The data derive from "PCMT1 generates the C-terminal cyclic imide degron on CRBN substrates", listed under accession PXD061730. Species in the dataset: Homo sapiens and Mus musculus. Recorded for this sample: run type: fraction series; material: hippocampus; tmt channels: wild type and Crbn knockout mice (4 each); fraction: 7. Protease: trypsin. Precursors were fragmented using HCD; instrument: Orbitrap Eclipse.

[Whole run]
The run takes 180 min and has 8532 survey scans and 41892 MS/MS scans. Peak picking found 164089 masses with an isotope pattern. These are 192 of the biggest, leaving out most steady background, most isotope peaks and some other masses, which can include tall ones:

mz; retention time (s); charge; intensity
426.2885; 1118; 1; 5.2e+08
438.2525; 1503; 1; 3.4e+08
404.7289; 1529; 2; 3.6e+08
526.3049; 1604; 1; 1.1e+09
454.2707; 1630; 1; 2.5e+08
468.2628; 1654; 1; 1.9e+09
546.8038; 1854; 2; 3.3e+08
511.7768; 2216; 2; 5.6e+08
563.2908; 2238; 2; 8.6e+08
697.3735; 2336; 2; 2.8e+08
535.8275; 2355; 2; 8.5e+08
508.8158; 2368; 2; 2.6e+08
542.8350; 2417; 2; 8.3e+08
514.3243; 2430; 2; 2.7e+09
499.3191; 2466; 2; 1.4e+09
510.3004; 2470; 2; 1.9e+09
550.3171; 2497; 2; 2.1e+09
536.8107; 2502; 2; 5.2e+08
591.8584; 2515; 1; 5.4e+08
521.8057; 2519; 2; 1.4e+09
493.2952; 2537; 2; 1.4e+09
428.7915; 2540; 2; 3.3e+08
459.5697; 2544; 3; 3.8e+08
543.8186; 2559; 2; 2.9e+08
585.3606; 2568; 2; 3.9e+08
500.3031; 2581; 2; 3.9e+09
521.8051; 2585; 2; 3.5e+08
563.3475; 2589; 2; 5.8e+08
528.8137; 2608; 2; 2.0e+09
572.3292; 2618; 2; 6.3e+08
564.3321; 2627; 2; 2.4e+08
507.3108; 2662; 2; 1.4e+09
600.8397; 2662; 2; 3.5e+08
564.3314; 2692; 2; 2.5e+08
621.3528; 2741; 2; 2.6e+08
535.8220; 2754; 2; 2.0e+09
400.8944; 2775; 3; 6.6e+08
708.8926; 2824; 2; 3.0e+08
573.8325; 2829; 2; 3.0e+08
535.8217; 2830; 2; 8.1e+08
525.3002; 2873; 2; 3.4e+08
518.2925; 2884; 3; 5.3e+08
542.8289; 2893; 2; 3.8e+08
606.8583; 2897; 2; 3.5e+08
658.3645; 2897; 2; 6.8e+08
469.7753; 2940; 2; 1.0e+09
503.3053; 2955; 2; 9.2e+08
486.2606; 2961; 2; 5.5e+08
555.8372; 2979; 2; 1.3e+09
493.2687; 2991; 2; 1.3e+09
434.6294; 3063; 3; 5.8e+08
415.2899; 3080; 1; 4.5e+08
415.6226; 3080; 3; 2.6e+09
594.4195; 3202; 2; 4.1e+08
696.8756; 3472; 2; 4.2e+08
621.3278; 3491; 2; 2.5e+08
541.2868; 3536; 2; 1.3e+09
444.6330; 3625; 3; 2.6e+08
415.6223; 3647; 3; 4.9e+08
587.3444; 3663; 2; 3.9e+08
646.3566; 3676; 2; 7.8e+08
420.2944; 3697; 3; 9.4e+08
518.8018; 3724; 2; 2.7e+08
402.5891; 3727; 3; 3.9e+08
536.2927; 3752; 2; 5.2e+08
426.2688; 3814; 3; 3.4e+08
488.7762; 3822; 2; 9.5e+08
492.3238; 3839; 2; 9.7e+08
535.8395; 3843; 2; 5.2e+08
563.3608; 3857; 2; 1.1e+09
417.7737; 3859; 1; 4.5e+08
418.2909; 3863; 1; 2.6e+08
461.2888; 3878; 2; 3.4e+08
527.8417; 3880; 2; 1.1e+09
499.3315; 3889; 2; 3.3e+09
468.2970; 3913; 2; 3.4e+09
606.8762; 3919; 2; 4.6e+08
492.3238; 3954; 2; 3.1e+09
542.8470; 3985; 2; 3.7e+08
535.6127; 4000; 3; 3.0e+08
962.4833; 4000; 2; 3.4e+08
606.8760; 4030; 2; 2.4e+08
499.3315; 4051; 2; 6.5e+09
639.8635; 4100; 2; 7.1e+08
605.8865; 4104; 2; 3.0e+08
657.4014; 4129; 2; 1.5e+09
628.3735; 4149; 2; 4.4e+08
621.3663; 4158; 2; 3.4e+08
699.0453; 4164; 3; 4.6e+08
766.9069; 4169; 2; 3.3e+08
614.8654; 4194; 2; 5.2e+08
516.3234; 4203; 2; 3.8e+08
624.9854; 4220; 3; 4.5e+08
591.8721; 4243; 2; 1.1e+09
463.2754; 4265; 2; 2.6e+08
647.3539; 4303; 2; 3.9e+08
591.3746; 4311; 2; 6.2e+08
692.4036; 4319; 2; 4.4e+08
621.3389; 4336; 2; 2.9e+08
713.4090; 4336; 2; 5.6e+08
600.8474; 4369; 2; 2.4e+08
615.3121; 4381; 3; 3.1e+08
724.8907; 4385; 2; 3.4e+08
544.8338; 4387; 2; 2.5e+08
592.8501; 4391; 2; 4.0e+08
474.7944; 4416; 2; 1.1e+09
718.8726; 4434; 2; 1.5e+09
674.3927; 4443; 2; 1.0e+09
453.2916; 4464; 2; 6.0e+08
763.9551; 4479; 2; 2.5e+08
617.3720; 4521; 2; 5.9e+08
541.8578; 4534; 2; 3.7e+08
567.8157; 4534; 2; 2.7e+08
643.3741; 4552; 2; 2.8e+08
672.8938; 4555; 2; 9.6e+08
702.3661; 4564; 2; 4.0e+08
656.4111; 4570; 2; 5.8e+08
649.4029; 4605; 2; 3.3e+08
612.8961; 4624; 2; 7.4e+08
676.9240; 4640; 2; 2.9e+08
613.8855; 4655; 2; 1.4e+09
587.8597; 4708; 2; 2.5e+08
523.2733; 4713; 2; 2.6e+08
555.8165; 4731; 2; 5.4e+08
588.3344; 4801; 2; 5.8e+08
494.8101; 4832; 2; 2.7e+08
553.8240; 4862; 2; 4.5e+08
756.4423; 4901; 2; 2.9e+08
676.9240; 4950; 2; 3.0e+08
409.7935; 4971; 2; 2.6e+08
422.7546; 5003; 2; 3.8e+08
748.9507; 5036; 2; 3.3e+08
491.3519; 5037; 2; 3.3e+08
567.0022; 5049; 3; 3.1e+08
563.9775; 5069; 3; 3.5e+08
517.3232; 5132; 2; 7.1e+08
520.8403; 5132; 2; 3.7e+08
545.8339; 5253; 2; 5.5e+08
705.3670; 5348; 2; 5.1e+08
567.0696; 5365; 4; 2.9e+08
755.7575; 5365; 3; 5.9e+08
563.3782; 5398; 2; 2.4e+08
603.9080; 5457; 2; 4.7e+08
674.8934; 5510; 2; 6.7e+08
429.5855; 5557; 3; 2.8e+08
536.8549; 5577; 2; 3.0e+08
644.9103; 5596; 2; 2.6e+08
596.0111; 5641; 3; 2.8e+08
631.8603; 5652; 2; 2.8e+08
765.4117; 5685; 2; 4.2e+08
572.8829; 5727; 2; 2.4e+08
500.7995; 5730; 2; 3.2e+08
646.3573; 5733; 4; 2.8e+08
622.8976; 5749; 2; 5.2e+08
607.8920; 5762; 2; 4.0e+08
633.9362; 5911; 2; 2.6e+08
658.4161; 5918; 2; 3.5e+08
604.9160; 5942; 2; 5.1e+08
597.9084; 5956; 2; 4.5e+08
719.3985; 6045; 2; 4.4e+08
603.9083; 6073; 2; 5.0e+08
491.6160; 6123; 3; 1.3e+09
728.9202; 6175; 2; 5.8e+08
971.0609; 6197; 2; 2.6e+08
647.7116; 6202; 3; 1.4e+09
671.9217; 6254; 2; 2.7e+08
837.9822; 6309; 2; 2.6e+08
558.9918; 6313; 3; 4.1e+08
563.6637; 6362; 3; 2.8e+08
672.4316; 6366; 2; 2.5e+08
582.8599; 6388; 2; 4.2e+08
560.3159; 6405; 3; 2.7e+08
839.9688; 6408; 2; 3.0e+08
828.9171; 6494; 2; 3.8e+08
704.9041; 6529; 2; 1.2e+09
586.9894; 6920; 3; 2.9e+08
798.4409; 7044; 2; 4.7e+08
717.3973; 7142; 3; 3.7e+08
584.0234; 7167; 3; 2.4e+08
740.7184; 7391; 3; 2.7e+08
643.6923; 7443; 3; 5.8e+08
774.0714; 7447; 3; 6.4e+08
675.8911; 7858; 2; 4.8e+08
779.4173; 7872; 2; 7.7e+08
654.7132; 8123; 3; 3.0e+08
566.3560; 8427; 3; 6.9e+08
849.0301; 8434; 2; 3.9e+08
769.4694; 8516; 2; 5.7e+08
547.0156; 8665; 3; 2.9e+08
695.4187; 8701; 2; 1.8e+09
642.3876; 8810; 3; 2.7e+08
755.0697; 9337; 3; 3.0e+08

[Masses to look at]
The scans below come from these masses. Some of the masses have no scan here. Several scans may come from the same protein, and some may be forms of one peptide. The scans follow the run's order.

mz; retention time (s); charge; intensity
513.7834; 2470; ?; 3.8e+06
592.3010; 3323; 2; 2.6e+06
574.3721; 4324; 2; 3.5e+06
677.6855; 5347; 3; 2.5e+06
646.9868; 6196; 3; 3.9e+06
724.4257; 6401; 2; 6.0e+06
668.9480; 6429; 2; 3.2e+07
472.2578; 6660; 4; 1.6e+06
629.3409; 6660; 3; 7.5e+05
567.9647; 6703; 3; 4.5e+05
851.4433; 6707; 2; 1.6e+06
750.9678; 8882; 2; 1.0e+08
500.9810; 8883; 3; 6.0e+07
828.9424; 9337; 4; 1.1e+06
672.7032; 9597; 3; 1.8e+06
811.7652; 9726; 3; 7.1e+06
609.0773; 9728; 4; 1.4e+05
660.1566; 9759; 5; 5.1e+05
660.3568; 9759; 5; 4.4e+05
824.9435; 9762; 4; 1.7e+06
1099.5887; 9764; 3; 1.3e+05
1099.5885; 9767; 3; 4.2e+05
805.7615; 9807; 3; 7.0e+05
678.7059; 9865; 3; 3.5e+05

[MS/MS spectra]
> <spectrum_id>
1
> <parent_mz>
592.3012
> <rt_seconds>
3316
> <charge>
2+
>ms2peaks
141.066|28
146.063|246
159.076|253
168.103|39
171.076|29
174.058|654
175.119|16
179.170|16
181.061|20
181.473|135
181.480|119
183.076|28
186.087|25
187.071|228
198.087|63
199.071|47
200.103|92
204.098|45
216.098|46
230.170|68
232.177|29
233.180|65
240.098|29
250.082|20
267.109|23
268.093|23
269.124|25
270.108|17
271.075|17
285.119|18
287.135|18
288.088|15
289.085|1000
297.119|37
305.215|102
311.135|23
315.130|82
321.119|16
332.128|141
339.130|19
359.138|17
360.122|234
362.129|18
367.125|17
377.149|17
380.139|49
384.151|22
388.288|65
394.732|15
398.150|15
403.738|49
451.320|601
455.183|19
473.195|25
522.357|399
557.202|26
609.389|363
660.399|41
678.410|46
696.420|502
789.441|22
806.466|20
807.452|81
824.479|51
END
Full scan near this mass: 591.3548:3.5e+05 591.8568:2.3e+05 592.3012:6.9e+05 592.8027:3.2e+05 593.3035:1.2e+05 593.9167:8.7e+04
Peptide call: [+42.0106]-MDAQSSAK[+304.2071]
Match confidence: 0.99
Protein: Choline-phosphate cytidylyltransferase A (Pcyt1a, P49586)
What each peak is: int. SA-H2O at 141.066 | a1 at 146.063 | int. SA at 159.076 | b1 at 174.058 | int. DA at 187.071 | int. QS-H2O at 198.087 | int. AQ at 200.103 | int. QS at 216.098 | int. AQS-H2O at 269.124 | b2-H2O at 271.075 | int. AQS at 287.135 | b2 at 289.085 | whole tag at 305.215 | int. DAQ at 315.130 | a3 at 332.128 | b3 at 360.122 | y5-H2O 2+ at 403.738 | y1 at 451.320 | y2 at 522.357 | b5-H2O at 557.202 | y3 at 609.389 | y4-H2O at 678.410 | y4 at 696.420 | y5-H2O at 806.466 | y5-NH3 at 807.452 | y5 at 824.479

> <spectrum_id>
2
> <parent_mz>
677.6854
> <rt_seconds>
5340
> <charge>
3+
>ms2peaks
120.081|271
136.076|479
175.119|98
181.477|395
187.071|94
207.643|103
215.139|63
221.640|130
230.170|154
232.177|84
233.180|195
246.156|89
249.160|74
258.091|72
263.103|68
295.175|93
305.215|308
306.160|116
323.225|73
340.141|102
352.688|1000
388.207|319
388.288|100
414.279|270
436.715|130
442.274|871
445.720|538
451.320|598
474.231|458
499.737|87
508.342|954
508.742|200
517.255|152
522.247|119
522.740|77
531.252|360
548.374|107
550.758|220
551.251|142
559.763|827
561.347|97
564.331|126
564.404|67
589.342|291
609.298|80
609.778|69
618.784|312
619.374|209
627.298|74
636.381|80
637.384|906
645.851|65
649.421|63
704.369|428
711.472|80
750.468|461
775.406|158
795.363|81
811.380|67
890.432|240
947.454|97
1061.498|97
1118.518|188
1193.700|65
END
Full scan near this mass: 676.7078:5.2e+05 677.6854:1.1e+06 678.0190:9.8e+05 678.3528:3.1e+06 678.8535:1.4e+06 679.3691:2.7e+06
Peptide call: [+304.2071]-HFDADGNGYIEGK[+304.2071]
Match confidence: 0.99
Protein: Calretinin (Calb2, Q08331)
What each peak is: imm F at 120.081 | imm Y at 136.076 | int. DA at 187.071 | b1 2+ at 221.640 | int. FD at 263.103 | b2 2+ at 295.175 | whole tag at 305.215 | b3 2+ at 352.688 | b4 2+ at 388.207 | a1 at 414.279 | b5-H2O 2+ at 436.715 | b1 at 442.274 | b5 2+ at 445.720 | y1 at 451.320 | b6 2+ at 474.231 | y2 at 508.342 | b7-H2O 2+ at 522.247 | b7-NH3 2+ at 522.740 | b7 2+ at 531.252 | b8-H2O 2+ at 550.758 | b8-NH3 2+ at 551.251 | b8 2+ at 559.763 | a2 at 561.347 | b2 at 589.342 | y3-H2O at 619.374 | y3 at 637.384 | b3 at 704.369 | y4 at 750.468 | b4 at 775.406 | b5 at 890.432 | b6 at 947.454 | b7 at 1061.498 | b8 at 1118.518

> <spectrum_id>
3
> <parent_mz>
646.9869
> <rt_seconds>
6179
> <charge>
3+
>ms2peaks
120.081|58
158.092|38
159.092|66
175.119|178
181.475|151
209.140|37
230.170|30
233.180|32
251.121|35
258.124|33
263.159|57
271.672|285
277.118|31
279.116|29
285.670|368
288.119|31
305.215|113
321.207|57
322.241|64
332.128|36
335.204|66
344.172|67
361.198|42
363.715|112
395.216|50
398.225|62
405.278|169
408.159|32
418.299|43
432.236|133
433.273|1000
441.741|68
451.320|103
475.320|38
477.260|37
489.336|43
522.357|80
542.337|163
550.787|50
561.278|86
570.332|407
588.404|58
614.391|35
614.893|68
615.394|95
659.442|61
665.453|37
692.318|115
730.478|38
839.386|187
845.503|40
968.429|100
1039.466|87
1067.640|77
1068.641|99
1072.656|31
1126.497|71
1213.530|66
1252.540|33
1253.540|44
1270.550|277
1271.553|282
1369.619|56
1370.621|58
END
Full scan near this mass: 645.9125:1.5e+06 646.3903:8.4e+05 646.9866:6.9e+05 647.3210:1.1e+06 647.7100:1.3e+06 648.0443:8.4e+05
Peptide call: [+304.2071]-QHVGSSAEFMEAWR
Match confidence: 0.99
Protein: Calretinin (Calb2, Q08331)
What each peak is: imm F at 120.081 | y1-NH3 at 158.092 | imm W at 159.092 | y1 at 175.119 | int. FM-CO at 251.121 | int. AW at 258.124 | int. EF at 277.118 | int. FM at 279.116 | b2 2+ at 285.670 | int. SAE at 288.119 | whole tag at 305.215 | int. MEA at 332.128 | b3 2+ at 335.204 | y2-NH3 at 344.172 | y2 at 361.198 | b4 2+ at 363.715 | b5-H2O 2+ at 398.225 | a1 at 405.278 | int. EFM at 408.159 | y3 at 432.236 | b1 at 433.273 | b6-H2O 2+ at 441.741 | b7-H2O 2+ at 477.260 | a2 at 542.337 | b8 2+ at 550.787 | y4 at 561.278 | b2 at 570.332 | y5 at 692.318 | y6 at 839.386 | y7 at 968.429 | y8 at 1039.466 | y9 at 1126.497 | y10 at 1213.530 | y11-H2O at 1252.540 | y11-H2O isotope at 1253.540 | y11 at 1270.550 | y11 isotope at 1271.553 | y12 at 1369.619 | y12 isotope at 1370.621
Looks chimeric with: [+304.2071]-GILAADESTGSIAK[+304.2071], charge 3, m/z 647.71; its peaks: y1 at 451.320 | b2 at 475.320 | y2 at 522.357 | b3 at 588.404 | b4 at 659.442 | b5 at 730.478 | b6 at 845.503

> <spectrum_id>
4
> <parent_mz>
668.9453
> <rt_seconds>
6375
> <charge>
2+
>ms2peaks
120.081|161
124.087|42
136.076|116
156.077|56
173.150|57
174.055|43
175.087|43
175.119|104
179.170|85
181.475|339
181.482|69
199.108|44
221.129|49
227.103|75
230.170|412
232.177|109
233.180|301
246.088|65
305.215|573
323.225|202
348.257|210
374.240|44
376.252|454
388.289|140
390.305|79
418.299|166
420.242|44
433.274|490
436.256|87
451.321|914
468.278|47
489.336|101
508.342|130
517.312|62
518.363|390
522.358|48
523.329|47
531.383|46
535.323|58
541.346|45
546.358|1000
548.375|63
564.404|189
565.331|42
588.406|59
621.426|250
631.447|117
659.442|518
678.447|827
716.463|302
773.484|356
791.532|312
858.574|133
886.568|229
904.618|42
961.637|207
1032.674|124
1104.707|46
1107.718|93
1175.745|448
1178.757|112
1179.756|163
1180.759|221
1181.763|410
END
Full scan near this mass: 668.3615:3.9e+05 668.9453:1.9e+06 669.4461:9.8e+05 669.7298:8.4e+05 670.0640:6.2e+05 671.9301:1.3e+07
Peptide call: [+304.2071]-AGLIGGIK[+304.2071]
Match confidence: 0.99
Protein: Aromatic-L-amino-acid decarboxylase (Ddc, O88533)
What each peak is: whole tag at 305.215 | a1 at 348.257 | b1 at 376.252 | b2 at 433.274 | y1 at 451.321 | a3 at 518.363 | b3 at 546.358 | y2 at 564.404 | y3 at 621.426 | a4 at 631.447 | b4 at 659.442 | y4 at 678.447 | b5 at 716.463 | b6 at 773.484 | y5 at 791.532 | a7 at 858.574 | b7 at 886.568 | y6 at 904.618 | y7 at 961.637

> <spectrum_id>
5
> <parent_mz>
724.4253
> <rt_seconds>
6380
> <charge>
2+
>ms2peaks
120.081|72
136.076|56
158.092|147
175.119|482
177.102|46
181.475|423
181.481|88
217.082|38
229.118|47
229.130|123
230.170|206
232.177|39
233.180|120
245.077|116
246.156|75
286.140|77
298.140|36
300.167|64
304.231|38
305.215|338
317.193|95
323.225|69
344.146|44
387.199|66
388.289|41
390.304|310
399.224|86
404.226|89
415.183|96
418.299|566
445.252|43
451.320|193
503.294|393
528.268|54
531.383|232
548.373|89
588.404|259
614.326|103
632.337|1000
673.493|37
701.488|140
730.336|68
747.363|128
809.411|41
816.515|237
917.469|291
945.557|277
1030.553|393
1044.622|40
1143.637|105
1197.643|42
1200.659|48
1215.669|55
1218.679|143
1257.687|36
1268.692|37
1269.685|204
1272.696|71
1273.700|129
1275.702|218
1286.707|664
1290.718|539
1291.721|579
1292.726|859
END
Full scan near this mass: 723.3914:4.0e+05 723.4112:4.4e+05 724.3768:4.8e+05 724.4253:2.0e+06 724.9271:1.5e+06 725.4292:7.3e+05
Peptide call: [+304.2071]-LIGIDEVSAAR
Match confidence: 0.99
Protein: Disabled homolog 1 (Dab1, P97318)
What each peak is: y1-NH3 at 158.092 | y1 at 175.119 | int. DE-CO at 217.082 | int. ID at 229.118 | y2-NH3 at 229.130 | int. DE at 245.077 | y2 at 246.156 | int. GID at 286.140 | y3-NH3 at 300.167 | whole tag at 305.215 | y3 at 317.193 | int. DEV at 344.146 | y4-NH3 at 387.199 | a1 at 390.304 | int. IGID at 399.224 | y4 at 404.226 | int. GIDE at 415.183 | b1 at 418.299 | y5 at 503.294 | b2 at 531.383 | b3 at 588.404 | y6-H2O at 614.326 | y6 at 632.337 | a4 at 673.493 | b4 at 701.488 | y7-NH3 at 730.336 | y7 at 747.363 | b5 at 816.515 | y9 at 917.469 | b6 at 945.557 | y10 at 1030.553 | b7 at 1044.622

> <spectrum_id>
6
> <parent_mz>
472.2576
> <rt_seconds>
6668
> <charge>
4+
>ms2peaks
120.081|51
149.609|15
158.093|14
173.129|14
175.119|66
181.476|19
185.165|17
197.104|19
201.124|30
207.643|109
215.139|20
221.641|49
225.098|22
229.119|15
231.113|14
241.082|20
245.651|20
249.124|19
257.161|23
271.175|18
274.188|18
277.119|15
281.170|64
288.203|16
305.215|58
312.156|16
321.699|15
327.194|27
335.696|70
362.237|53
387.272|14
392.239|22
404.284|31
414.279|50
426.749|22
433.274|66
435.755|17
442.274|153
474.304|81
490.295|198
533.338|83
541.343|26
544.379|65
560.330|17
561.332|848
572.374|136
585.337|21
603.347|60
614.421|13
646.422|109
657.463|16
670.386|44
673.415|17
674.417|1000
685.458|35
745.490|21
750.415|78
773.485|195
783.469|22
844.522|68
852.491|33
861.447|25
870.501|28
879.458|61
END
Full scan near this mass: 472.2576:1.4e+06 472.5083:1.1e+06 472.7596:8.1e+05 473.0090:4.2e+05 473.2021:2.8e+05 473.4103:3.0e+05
Peptide call: [+304.2071]-HVELSHEFESLVR
Match confidence: 0.99
Protein: Aromatic-L-amino-acid decarboxylase (Ddc, O88533)
What each peak is: imm F at 120.081 | y1-NH3 at 158.093 | y1 at 175.119 | b1 2+ at 221.641 | y2-NH3 at 257.161 | b2 2+ at 271.175 | y2 at 274.188 | whole tag at 305.215 | b3 2+ at 335.696 | y3 at 387.272 | b4 2+ at 392.239 | a1 at 414.279 | b5-H2O 2+ at 426.749 | b5 2+ at 435.755 | b1 at 442.274 | y4 at 474.304 | b2 at 541.343 | y5-H2O at 585.337 | y5 at 603.347 | b3 at 670.386 | y6 at 750.415 | b4 at 783.469 | b5-H2O at 852.491 | y7-H2O at 861.447 | b5 at 870.501 | y7 at 879.458

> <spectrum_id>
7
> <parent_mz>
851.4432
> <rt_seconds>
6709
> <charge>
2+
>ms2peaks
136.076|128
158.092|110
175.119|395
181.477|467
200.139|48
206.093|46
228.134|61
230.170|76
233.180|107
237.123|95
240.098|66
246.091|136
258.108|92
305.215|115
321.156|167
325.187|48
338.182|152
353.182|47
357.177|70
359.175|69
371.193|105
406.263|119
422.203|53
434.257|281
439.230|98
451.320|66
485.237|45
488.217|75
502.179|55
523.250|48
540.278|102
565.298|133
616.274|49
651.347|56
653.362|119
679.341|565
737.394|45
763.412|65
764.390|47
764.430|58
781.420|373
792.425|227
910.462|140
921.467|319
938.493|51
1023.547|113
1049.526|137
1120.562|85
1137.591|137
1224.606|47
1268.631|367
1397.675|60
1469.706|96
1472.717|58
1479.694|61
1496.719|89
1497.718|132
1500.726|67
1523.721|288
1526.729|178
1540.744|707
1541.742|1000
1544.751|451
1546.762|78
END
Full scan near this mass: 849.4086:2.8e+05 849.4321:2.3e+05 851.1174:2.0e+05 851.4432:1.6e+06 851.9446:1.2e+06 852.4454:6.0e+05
Peptide call: [+304.2071]-EMNIQ[+0.9840]QLTTYR
Match confidence: 0.99
Protein: Calretinin (Calb2, Q08331)
What each peak is: imm Y at 136.076 | y1-NH3 at 158.092 | y1 at 175.119 | int. NI-CO at 200.139 | int. NI at 228.134 | int. MN at 246.091 | int. Q[+0.9840]Q at 258.108 | whole tag at 305.215 | y2-NH3 at 321.156 | y2 at 338.182 | int. NIQ[+0.9840] at 357.177 | int. MNI at 359.175 | int. IQ[+0.9840]Q at 371.193 | a1 at 406.263 | y3-NH3 at 422.203 | b1 at 434.257 | y3 at 439.230 | int. NIQ[+0.9840]Q at 485.237 | int. MNIQ[+0.9840] at 488.217 | y4-NH3 at 523.250 | y4 at 540.278 | b2 at 565.298 | a3 at 651.347 | y5 at 653.362 | b3 at 679.341 | y6-H2O at 763.412 | y6-NH3 at 764.390 | a4 at 764.430 | y6 at 781.420 | b4 at 792.425 | y7 at 910.462 | b5 at 921.467 | y8 at 1023.547 | b6 at 1049.526 | y9-NH3 at 1120.562 | y9 at 1137.591 | y10 at 1268.631

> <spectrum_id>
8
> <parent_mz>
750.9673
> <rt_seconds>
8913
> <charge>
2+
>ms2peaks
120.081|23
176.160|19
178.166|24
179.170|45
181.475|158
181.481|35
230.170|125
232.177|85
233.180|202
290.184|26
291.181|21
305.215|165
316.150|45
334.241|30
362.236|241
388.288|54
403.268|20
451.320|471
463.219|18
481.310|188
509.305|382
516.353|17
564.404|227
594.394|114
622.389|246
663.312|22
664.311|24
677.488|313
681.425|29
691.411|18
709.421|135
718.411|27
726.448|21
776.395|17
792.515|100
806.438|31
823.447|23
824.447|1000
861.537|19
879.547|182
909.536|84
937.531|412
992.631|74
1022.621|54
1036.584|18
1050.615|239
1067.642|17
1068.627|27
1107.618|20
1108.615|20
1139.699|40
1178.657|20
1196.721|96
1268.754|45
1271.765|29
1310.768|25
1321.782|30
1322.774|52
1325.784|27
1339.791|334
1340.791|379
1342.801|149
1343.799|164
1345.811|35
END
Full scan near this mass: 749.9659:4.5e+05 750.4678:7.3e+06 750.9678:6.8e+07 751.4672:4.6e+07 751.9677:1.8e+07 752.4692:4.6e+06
Peptide call: [+304.2071]-GFLSDLLK[+304.2071]
Match confidence: 0.99
Protein: Calretinin (Calb2, Q08331)
What each peak is: imm F at 120.081 | whole tag at 305.215 | int. LSD at 316.150 | a1 at 334.241 | b1 at 362.236 | y1 at 451.320 | int. FLSD at 463.219 | a2 at 481.310 | b2 at 509.305 | y2 at 564.404 | a3 at 594.394 | b3 at 622.389 | y3 at 677.488 | a4 at 681.425 | b4-H2O at 691.411 | b4 at 709.421 | y4 at 792.515 | b5-H2O at 806.438 | b5 at 824.447 | y5-H2O at 861.537 | y5 at 879.547 | a6 at 909.536 | b6 at 937.531 | y6 at 992.631 | a7 at 1022.621 | b7 at 1050.615 | y7 at 1139.699

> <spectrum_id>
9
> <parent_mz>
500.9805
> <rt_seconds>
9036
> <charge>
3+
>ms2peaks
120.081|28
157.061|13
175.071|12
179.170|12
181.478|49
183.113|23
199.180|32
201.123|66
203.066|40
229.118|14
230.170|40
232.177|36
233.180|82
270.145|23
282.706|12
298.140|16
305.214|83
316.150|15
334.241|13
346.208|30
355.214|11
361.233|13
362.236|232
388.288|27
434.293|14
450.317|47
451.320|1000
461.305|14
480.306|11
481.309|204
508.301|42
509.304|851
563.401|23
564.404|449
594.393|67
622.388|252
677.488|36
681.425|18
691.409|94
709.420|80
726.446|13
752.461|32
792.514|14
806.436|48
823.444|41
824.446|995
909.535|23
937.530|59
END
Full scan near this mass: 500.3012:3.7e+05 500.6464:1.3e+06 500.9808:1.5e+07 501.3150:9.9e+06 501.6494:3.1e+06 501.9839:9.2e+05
The same neutral mass as scan 8, at another charge, but 2 min later. Shared peaks include that scan's b3, b4, b5, b6, y1, y2, y3 and y4.
Peptide call: [+304.2071]-GFLSDLLK[+304.2071]
Match confidence: 0.99
Protein: Calretinin (Calb2, Q08331)
What each peak is: imm F at 120.081 | int. SD-CO at 175.071 | int. LS-H2O at 183.113 | int. LS at 201.123 | int. SD at 203.066 | int. DL at 229.118 | y2 2+ at 282.706 | int. LSD-H2O at 298.140 | whole tag at 305.214 | int. LSD at 316.150 | a1 at 334.241 | b1 at 362.236 | y1-NH3 at 434.293 | y1 at 451.320 | a2 at 481.309 | b2 at 509.304 | y2 at 564.404 | a3 at 594.393 | b3 at 622.388 | y3 at 677.488 | a4 at 681.425 | b4-H2O at 691.409 | b4 at 709.420 | y4 at 792.514 | b5-H2O at 806.436 | b5 at 824.446 | a6 at 909.535 | b6 at 937.530

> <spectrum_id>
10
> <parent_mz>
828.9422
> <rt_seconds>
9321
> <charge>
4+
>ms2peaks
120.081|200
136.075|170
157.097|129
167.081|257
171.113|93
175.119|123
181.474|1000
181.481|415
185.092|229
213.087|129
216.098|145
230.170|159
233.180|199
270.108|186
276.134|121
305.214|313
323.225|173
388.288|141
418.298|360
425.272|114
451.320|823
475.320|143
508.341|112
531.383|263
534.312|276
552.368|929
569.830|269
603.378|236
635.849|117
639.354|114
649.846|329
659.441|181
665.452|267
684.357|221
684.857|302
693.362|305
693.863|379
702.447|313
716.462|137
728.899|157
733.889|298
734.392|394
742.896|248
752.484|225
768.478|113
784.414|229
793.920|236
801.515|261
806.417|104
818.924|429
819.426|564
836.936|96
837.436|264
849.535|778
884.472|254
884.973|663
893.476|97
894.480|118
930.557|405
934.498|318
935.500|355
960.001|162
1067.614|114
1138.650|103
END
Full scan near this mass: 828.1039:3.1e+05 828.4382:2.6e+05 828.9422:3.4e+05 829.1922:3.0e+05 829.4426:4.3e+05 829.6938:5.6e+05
Peptide call: [+304.2071]-GLQVVEHAC[+57.0215]SVTSLMLGETM[+15.9949]PSITK[+304.2071]
Match confidence: 0.50
Other contenders: [+304.2071]-GLQVVEHAC[+57.0215]SVTSLM[+15.9949]LGETMPSITK[+304.2071] (confidence 0.50)
Protein: Methylmalonate-semialdehyde/malonate-semialdehyde dehydrogenase [acylating], mitochondrial (Aldh6a1, Q9EQ20)
What each peak is, assuming the first: int. PS-CO at 157.097 | int. PS-H2O at 167.081 | int. LG at 171.113 | int. PS at 185.092 | whole tag at 305.214 | y5 2+ at 425.272 | y1 at 451.320 | b2 at 475.320 | b7 2+ at 534.312 | y2 at 552.368 | b8 2+ at 569.830 | b3 at 603.378 | b9 2+ at 649.846 | y3 at 665.452 | b10-H2O 2+ at 684.357 | b10-H2O 2+ isotope at 684.857 | b10 2+ at 693.362 | b10 2+ isotope at 693.863 | b4 at 702.447 | b11-H2O 2+ at 733.889 | b11-H2O 2+ isotope at 734.392 | b11 2+ at 742.896 | y4 at 752.484 | b12-H2O 2+ at 784.414 | b5 at 801.515 | b13 2+ at 836.936 | y5 at 849.535 | b14-H2O 2+ at 884.472 | b14-NH3 2+ at 884.973 | b14 2+ at 893.476 | b6 at 930.557 | b7 at 1067.614 | b8 at 1138.650

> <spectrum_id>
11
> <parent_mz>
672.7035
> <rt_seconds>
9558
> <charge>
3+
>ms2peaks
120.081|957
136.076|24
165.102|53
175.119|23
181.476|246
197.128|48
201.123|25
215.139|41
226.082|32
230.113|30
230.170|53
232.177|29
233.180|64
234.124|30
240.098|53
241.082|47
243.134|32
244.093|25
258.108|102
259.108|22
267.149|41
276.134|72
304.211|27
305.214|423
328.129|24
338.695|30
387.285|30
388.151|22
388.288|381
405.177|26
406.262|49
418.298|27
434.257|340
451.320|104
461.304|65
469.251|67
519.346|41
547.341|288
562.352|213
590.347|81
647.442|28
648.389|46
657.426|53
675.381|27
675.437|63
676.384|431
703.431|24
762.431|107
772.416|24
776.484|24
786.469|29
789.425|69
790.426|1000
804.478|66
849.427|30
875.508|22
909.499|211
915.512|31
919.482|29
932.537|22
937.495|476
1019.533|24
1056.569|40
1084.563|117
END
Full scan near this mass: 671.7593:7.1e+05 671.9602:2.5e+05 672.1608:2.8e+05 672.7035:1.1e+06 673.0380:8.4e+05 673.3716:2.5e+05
Peptide call: [+304.2071]-ELENFFQELE[-18.0106]K[+304.2071]
Match confidence: 0.90
Protein: Calretinin (Calb2, Q08331)
What each peak is: imm F at 120.081 | int. LE-CO at 215.139 | int. EN-H2O at 226.082 | int. QE-CO at 230.113 | int. QE-H2O at 240.098 | int. LE at 243.134 | int. EN at 244.093 | int. QE at 258.108 | int. FQ at 276.134 | whole tag at 305.214 | int. FQE at 405.177 | a1 at 406.262 | b1 at 434.257 | y1 at 451.320 | a2 at 519.346 | b2 at 547.341 | y2 at 562.352 | a3 at 648.389 | y3-H2O at 657.426 | y3 at 675.437 | b3 at 676.384 | a4 at 762.431 | b4-H2O at 772.416 | y4-H2O at 786.469 | b4 at 790.426 | y4 at 804.478 | a5 at 909.499 | y5-NH3 at 915.512 | b5-H2O at 919.482 | y5 at 932.537 | b5 at 937.495 | a6 at 1056.569 | b6 at 1084.563

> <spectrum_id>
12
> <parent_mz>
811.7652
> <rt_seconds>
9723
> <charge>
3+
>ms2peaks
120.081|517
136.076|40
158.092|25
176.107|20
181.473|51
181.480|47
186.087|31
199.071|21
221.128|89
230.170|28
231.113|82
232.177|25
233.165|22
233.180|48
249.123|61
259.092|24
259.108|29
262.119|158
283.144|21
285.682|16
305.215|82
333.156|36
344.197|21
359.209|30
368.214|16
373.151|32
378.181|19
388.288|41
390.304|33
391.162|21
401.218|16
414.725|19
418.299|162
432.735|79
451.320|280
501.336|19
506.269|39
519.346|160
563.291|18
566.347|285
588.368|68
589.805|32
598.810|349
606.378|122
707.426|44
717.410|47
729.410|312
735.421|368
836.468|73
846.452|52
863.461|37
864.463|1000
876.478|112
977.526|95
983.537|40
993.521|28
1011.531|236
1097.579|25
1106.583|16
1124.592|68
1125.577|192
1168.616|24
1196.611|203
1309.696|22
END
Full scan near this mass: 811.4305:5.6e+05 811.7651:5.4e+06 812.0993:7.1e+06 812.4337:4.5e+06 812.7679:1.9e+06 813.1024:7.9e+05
Peptide call: [+304.2071]-LTSEEFNAIFTFYDK[+304.2071]
Match confidence: 0.99
Protein: Calretinin (Calb2, Q08331)
What each peak is: imm F at 120.081 | imm Y at 136.076 | int. NA-CO at 158.092 | int. NA at 186.087 | int. FT-CO at 221.128 | int. FT-H2O at 231.113 | int. FT at 249.123 | int. EE at 259.092 | int. FN at 262.119 | whole tag at 305.215 | int. FNA at 333.156 | int. EFN-H2O at 373.151 | a1 at 390.304 | int. EFN at 391.162 | b1 at 418.299 | y1 at 451.320 | b2-H2O at 501.336 | b2 at 519.346 | y2 at 566.347 | b3-H2O at 588.368 | b3 at 606.378 | a4 at 707.426 | b4-H2O at 717.410 | y3 at 729.410 | b4 at 735.421 | a5 at 836.468 | b5-H2O at 846.452 | b5 at 864.463 | y4 at 876.478 | y5 at 977.526 | a6 at 983.537 | b6-H2O at 993.521 | b6 at 1011.531 | a7 at 1097.579 | y6-H2O at 1106.583 | y6 at 1124.592 | b7 at 1125.577 | a8 at 1168.616 | b8 at 1196.611 | b9 at 1309.696

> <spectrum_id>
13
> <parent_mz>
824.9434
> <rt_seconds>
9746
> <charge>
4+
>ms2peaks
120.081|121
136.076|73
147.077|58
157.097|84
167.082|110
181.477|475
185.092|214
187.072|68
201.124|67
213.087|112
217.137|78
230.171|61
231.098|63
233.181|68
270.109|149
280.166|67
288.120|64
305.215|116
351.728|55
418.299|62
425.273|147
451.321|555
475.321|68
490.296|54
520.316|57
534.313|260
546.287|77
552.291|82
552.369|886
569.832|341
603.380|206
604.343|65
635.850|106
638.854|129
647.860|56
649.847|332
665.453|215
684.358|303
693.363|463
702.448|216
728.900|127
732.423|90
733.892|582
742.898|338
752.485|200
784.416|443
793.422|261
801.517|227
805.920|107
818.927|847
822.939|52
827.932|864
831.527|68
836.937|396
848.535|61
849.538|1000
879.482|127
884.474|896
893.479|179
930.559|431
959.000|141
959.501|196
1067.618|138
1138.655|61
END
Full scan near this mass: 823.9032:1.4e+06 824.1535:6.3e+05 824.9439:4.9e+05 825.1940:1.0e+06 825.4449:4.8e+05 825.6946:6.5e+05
Peptide call: [+304.2071]-GLQVVEHAC[+57.0215]SVTSLMLGETMPSITK[+304.2071]
Match confidence: 0.99
Protein: Methylmalonate-semialdehyde/malonate-semialdehyde dehydrogenase [acylating], mitochondrial (Aldh6a1, Q9EQ20)
What each peak is: int. PS-CO at 157.097 | int. PS-H2O at 167.082 | int. PS at 185.092 | int. GE at 187.072 | int. VT at 201.124 | int. ET-H2O at 213.087 | int. ET at 231.098 | int. GET-H2O at 270.109 | int. GET at 288.120 | whole tag at 305.215 | y5 2+ at 425.273 | y1 at 451.321 | b2 at 475.321 | b7 2+ at 534.313 | y2 at 552.369 | b8 2+ at 569.832 | b3 at 603.380 | b9 2+ at 649.847 | y3 at 665.453 | b10-H2O 2+ at 684.358 | b10 2+ at 693.363 | b4 at 702.448 | b11-H2O 2+ at 733.892 | b11 2+ at 742.898 | y4 at 752.485 | b12-H2O 2+ at 784.416 | b12 2+ at 793.422 | b5 at 801.517 | b13-H2O 2+ at 827.932 | y5-H2O at 831.527 | b13 2+ at 836.937 | y5 at 849.538 | b14-H2O 2+ at 884.474 | b14 2+ at 893.479 | b6 at 930.559 | b15 2+ at 959.000 | b15 2+ isotope at 959.501 | b7 at 1067.618 | b8 at 1138.655

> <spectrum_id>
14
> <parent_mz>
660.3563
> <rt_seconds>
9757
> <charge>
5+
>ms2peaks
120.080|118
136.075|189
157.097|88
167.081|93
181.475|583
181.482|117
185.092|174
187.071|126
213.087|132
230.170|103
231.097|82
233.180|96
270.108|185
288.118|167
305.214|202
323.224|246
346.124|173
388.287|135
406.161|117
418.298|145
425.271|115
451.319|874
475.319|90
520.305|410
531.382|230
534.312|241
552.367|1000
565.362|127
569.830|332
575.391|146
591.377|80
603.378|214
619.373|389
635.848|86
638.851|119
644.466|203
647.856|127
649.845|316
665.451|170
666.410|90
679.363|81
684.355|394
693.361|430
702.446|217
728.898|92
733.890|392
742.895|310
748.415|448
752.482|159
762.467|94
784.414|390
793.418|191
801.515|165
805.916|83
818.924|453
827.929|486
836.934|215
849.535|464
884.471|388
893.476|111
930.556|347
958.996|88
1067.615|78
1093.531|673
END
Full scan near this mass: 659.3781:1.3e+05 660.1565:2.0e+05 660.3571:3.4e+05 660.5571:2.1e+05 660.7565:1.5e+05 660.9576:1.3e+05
Peptide call: [+304.2071]-GLQVVEHAC[+57.0215]SVTSLMLGETMPSITK[+304.2071] isolated at M+1
Match confidence: 0.99
Protein: Methylmalonate-semialdehyde/malonate-semialdehyde dehydrogenase [acylating], mitochondrial (Aldh6a1, Q9EQ20)
What each peak is: int. PS-CO at 157.097 | int. PS-H2O at 167.081 | int. PS at 185.092 | int. GE at 187.071 | int. ET-H2O at 213.087 | int. ET at 231.097 | int. GET-H2O at 270.108 | int. GET at 288.118 | whole tag at 305.214 | y5 2+ at 425.271 | y1 at 451.319 | b2 at 475.319 | b7 2+ at 534.312 | y2 at 552.367 | b8 2+ at 569.830 | b3 at 603.378 | b9 2+ at 649.845 | y3 at 665.451 | b10-H2O 2+ at 684.355 | b10 2+ at 693.361 | b4 at 702.446 | b11-H2O 2+ at 733.890 | b11 2+ at 742.895 | y4 at 752.482 | b12-H2O 2+ at 784.414 | b12 2+ at 793.418 | b5 at 801.515 | b13-H2O 2+ at 827.929 | b13 2+ at 836.934 | y5 at 849.535 | b14-H2O 2+ at 884.471 | b14 2+ at 893.476 | b6 at 930.556 | b15 2+ at 958.996 | b7 at 1067.615

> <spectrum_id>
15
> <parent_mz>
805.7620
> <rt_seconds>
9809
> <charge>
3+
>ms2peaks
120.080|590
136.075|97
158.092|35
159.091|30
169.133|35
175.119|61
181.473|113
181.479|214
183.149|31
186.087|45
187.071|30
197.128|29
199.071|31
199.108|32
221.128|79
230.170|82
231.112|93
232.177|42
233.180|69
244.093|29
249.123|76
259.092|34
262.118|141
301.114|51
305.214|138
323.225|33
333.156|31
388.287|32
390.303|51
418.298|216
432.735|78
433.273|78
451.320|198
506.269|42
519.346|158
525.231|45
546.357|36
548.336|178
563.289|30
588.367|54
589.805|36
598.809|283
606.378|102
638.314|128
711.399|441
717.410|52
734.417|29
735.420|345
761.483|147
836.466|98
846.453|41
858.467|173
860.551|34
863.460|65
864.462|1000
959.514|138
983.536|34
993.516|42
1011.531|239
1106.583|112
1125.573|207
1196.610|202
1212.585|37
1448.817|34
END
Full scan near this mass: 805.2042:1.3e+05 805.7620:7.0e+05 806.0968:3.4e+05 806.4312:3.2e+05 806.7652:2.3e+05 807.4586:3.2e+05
Against scan 12, this peptide measures about 18.01 Da lighter. Recurring here: that scan's b2, b3, b4, b5, b6, b7, b8 and y1. Shifted by that mass: that scan's y2 to 548.336, y3 to 711.399, y4 to 858.467, y5 to 959.514, y6 to 1106.583.
Peptide call: [+304.2071]-LTSEEFNAIFTFYD[-18.0106]K[+304.2071]
Match confidence: 0.90
Protein: Calretinin (Calb2, Q08331)
What each peak is: imm F at 120.080 | imm Y at 136.075 | int. NA-CO at 158.092 | int. NA at 186.087 | int. FT-CO at 221.128 | int. FT-H2O at 231.112 | int. FT at 249.123 | int. EE at 259.092 | int. FN at 262.118 | whole tag at 305.214 | int. FNA at 333.156 | a1 at 390.303 | b1 at 418.298 | y1 at 451.320 | b2 at 519.346 | y2 at 548.336 | b3-H2O at 588.367 | b3 at 606.378 | y3 at 711.399 | b4-H2O at 717.410 | b4 at 735.420 | a5 at 836.466 | b5-H2O at 846.453 | y4 at 858.467 | b5 at 864.462 | y5 at 959.514 | a6 at 983.536 | b6-H2O at 993.516 | b6 at 1011.531 | y6 at 1106.583 | b7 at 1125.573 | b8 at 1196.610

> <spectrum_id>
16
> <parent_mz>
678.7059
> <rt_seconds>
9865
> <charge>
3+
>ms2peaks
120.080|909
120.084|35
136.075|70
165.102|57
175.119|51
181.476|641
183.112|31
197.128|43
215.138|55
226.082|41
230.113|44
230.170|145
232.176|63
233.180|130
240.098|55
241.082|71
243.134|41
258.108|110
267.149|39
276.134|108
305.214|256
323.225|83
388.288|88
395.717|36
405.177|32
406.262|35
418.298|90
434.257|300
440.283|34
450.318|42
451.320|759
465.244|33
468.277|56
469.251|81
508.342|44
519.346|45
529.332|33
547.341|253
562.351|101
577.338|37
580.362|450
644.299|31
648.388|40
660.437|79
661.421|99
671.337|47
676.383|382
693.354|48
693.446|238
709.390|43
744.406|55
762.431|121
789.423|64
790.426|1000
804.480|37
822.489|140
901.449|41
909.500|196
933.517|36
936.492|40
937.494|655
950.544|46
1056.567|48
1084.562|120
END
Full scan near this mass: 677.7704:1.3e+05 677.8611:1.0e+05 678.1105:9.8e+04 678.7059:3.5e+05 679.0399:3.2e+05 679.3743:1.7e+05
Relative to scan 11, the neutral mass is about 18.01 Da heavier. Shared peaks include scan 11's b1, b2, b3, b4, b5, b6 and y1. Moved by the same mass: that scan's y2 to 580.362, y3 to 693.446, y4 to 822.489, y5 to 950.544.
Peptide call: [+304.2071]-ELENFFQELEK[+304.2071]
Match confidence: 0.99
Protein: Calretinin (Calb2, Q08331)
What each peak is: imm F at 120.080 | int. LE-CO at 215.138 | int. QE-CO at 230.113 | int. QE-H2O at 240.098 | int. LE at 243.134 | int. QE at 258.108 | int. FQ at 276.134 | whole tag at 305.214 | int. FQE at 405.177 | a1 at 406.262 | b1 at 434.257 | y1 at 451.320 | a2 at 519.346 | b2-H2O at 529.332 | b2 at 547.341 | y2-H2O at 562.351 | y2 at 580.362 | a3 at 648.388 | b3 at 676.383 | y3 at 693.446 | a4 at 762.431 | b4 at 790.426 | y4-H2O at 804.480 | y4 at 822.489 | a5 at 909.500 | y5-NH3 at 933.517 | b5 at 937.494 | y5 at 950.544 | a6 at 1056.567 | b6 at 1084.562

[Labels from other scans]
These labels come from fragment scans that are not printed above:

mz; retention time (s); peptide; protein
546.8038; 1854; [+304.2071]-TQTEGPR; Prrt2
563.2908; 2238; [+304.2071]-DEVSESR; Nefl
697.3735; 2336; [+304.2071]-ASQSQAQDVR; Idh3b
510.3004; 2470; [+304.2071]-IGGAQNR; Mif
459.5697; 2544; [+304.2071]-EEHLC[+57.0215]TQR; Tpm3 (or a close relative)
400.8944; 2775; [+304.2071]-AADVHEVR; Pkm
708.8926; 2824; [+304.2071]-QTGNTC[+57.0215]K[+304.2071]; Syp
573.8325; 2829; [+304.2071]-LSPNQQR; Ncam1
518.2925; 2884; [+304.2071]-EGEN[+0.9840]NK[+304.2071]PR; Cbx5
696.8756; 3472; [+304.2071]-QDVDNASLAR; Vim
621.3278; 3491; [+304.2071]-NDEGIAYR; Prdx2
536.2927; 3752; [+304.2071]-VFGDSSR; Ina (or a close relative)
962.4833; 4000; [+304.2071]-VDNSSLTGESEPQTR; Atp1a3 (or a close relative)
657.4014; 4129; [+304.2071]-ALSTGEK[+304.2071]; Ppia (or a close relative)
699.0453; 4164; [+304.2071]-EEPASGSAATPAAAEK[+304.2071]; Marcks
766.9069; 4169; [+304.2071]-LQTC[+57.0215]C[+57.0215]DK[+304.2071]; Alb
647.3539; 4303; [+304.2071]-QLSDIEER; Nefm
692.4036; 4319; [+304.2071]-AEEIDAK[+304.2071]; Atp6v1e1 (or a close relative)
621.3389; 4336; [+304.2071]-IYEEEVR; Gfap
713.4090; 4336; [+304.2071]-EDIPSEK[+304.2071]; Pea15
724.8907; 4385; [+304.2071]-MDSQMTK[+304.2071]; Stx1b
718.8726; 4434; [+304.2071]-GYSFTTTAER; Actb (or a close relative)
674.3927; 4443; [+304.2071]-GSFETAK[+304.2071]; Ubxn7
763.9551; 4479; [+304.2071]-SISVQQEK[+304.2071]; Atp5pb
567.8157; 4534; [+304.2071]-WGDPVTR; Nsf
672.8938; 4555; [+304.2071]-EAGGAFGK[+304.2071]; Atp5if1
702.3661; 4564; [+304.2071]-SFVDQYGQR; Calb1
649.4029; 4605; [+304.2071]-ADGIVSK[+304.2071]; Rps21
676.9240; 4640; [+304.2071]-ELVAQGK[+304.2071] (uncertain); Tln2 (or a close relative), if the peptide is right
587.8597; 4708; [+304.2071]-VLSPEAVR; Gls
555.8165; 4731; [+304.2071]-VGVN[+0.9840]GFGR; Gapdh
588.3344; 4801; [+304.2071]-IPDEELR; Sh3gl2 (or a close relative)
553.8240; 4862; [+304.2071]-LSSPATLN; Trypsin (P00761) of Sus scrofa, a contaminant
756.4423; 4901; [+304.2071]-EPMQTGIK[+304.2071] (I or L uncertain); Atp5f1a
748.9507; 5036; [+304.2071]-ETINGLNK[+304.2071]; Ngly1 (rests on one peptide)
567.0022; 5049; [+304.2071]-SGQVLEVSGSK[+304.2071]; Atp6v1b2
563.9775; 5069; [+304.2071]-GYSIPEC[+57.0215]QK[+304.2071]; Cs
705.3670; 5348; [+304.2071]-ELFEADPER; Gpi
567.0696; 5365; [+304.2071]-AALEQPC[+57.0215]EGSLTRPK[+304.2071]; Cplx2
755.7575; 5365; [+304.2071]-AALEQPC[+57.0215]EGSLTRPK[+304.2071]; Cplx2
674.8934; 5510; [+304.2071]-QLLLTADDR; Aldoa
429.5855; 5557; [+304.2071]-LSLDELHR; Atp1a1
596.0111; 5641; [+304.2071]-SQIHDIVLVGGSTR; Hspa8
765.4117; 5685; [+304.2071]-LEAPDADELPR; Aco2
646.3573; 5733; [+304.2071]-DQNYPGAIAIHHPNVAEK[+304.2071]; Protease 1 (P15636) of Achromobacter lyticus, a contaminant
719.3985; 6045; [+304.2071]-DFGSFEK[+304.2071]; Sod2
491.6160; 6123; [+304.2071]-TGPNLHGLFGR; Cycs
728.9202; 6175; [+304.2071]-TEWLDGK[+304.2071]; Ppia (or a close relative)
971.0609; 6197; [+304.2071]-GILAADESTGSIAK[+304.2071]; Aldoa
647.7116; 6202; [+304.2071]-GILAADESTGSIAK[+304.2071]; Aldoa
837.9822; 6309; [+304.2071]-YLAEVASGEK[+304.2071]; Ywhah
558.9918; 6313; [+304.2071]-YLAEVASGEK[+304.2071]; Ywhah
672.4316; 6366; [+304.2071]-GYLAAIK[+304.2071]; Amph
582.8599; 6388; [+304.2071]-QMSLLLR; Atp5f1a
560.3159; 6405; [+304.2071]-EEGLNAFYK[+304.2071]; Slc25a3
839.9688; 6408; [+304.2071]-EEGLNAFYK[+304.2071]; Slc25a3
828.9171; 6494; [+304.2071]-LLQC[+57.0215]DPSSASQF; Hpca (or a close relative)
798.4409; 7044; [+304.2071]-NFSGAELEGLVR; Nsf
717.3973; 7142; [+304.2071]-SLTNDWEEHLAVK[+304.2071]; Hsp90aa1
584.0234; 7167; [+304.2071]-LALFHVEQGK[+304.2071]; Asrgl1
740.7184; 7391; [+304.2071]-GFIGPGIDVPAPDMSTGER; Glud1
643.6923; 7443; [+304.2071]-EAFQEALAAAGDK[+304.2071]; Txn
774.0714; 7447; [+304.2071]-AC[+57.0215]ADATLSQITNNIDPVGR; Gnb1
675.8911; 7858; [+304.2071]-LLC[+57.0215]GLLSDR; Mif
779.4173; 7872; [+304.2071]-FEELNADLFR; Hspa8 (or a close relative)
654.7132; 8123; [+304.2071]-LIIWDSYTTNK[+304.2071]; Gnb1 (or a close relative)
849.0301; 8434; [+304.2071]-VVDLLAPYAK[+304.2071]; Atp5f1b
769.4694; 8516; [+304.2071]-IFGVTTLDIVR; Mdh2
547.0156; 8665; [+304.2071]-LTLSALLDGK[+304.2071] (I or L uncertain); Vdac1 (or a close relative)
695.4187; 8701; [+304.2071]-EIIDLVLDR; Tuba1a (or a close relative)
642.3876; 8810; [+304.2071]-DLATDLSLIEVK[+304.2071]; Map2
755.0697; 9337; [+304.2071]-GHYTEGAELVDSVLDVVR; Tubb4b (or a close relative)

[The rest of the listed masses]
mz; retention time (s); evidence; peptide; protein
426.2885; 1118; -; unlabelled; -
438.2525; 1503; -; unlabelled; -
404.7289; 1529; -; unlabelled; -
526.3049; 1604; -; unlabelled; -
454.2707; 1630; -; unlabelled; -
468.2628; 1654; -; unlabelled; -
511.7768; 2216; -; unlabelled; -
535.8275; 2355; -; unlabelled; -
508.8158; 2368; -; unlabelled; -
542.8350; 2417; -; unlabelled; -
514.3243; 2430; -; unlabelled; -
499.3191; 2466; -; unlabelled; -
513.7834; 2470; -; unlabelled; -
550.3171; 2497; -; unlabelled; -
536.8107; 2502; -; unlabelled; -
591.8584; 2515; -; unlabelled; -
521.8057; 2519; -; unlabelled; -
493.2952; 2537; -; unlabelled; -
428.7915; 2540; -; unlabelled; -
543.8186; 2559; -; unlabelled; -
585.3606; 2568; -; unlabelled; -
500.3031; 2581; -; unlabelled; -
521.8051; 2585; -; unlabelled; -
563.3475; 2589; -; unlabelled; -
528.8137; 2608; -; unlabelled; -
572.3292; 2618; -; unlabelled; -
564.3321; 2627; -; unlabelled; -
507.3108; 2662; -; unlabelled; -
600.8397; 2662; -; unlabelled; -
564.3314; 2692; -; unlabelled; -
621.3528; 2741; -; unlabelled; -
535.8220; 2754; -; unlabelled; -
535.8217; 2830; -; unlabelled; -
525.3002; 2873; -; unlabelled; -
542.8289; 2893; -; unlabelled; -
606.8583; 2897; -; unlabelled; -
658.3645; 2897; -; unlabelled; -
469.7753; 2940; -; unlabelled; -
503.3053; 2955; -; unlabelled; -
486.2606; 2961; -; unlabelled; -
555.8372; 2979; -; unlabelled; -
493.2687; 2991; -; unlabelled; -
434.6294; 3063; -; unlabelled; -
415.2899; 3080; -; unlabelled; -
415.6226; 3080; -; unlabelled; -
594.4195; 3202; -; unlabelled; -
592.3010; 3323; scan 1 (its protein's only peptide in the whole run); [+42.0106]-MDAQSSAK[+304.2071]; Pcyt1a (rests on one peptide)
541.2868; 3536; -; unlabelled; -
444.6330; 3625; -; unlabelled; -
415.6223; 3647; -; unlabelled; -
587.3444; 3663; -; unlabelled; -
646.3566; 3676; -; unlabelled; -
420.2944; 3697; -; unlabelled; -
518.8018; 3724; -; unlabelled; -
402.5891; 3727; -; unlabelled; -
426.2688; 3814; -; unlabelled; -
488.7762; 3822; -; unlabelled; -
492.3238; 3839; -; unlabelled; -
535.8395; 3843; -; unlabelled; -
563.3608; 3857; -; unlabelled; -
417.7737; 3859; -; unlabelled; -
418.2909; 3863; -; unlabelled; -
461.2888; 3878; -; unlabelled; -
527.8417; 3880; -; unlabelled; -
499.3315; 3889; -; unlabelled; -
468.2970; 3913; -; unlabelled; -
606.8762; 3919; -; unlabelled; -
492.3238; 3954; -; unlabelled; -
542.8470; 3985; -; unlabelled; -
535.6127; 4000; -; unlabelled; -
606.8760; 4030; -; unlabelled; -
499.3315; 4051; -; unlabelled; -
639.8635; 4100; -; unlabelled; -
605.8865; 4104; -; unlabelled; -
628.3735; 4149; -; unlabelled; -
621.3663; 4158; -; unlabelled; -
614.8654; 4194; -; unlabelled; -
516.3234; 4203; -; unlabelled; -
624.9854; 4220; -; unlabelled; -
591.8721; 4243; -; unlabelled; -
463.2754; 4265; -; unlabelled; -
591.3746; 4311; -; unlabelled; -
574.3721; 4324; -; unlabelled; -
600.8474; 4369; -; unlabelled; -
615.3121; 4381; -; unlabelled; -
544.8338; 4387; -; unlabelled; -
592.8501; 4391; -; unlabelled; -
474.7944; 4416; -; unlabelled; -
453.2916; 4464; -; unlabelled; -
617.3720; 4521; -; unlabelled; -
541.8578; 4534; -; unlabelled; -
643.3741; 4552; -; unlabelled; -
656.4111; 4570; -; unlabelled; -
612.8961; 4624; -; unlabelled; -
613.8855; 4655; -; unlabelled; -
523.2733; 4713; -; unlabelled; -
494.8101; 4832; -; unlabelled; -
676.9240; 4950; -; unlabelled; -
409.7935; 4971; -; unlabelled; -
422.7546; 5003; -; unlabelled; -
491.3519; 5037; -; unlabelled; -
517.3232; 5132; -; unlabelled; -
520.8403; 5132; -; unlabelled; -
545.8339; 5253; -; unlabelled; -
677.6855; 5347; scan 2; [+304.2071]-HFDADGNGYIEGK[+304.2071]; Calb2
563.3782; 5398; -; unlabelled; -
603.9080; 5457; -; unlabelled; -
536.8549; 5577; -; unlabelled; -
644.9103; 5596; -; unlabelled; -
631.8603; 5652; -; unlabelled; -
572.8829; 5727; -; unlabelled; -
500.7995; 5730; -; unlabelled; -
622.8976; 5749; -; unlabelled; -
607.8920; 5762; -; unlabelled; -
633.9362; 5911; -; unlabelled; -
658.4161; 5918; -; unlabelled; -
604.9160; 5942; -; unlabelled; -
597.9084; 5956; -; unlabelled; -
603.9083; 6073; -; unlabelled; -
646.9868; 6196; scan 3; [+304.2071]-QHVGSSAEFMEAWR; Calb2
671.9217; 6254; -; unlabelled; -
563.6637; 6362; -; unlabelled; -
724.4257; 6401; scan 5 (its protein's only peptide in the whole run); [+304.2071]-LIGIDEVSAAR; Dab1 (rests on one peptide)
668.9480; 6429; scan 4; [+304.2071]-AGLIGGIK[+304.2071]; Ddc
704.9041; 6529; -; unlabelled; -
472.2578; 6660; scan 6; [+304.2071]-HVELSHEFESLVR; Ddc
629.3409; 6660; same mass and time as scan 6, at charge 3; [+304.2071]-HVELSHEFESLVR; Ddc
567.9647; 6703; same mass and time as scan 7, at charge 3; [+304.2071]-EMNIQ[+0.9840]QLTTYR; Calb2
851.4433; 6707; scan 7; [+304.2071]-EMNIQ[+0.9840]QLTTYR; Calb2
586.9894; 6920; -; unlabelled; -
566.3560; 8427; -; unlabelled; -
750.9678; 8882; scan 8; [+304.2071]-GFLSDLLK[+304.2071]; Calb2
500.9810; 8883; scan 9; [+304.2071]-GFLSDLLK[+304.2071]; Calb2
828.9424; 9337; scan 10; [+304.2071]-GLQVVEHAC[+57.0215]SVTSLMLGETM[+15.9949]PSITK[+304.2071] (site uncertain); Aldh6a1
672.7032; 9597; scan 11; [+304.2071]-ELENFFQELE[-18.0106]K[+304.2071]; Calb2
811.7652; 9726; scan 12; [+304.2071]-LTSEEFNAIFTFYDK[+304.2071]; Calb2
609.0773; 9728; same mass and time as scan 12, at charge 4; [+304.2071]-LTSEEFNAIFTFYDK[+304.2071]; Calb2
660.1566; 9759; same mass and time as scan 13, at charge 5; [+304.2071]-GLQVVEHAC[+57.0215]SVTSLMLGETMPSITK[+304.2071]; Aldh6a1
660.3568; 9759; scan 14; [+304.2071]-GLQVVEHAC[+57.0215]SVTSLMLGETMPSITK[+304.2071] isolated at M+1; Aldh6a1
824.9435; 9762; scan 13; [+304.2071]-GLQVVEHAC[+57.0215]SVTSLMLGETMPSITK[+304.2071]; Aldh6a1
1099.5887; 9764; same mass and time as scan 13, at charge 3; [+304.2071]-GLQVVEHAC[+57.0215]SVTSLMLGETMPSITK[+304.2071]; Aldh6a1
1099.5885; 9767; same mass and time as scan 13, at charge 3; [+304.2071]-GLQVVEHAC[+57.0215]SVTSLMLGETMPSITK[+304.2071]; Aldh6a1
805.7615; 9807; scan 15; [+304.2071]-LTSEEFNAIFTFYD[-18.0106]K[+304.2071]; Calb2
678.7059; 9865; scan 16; [+304.2071]-ELENFFQELEK[+304.2071]; Calb2

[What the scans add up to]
- Scans 2, 3, 7, 8, 9, 11, 12, 15 and 16: 6 peptides of Calretinin (Calb2, Q08331). These scans cover residues 27-50, 104-117, 134-141, 195-209 and 234-244 of its 271 residues.
- Scans 4 and 6: 2 peptides of Aromatic-L-amino-acid decarboxylase (Ddc, O88533). These scans cover residues 198-205 and 381-393 of its 480 residues.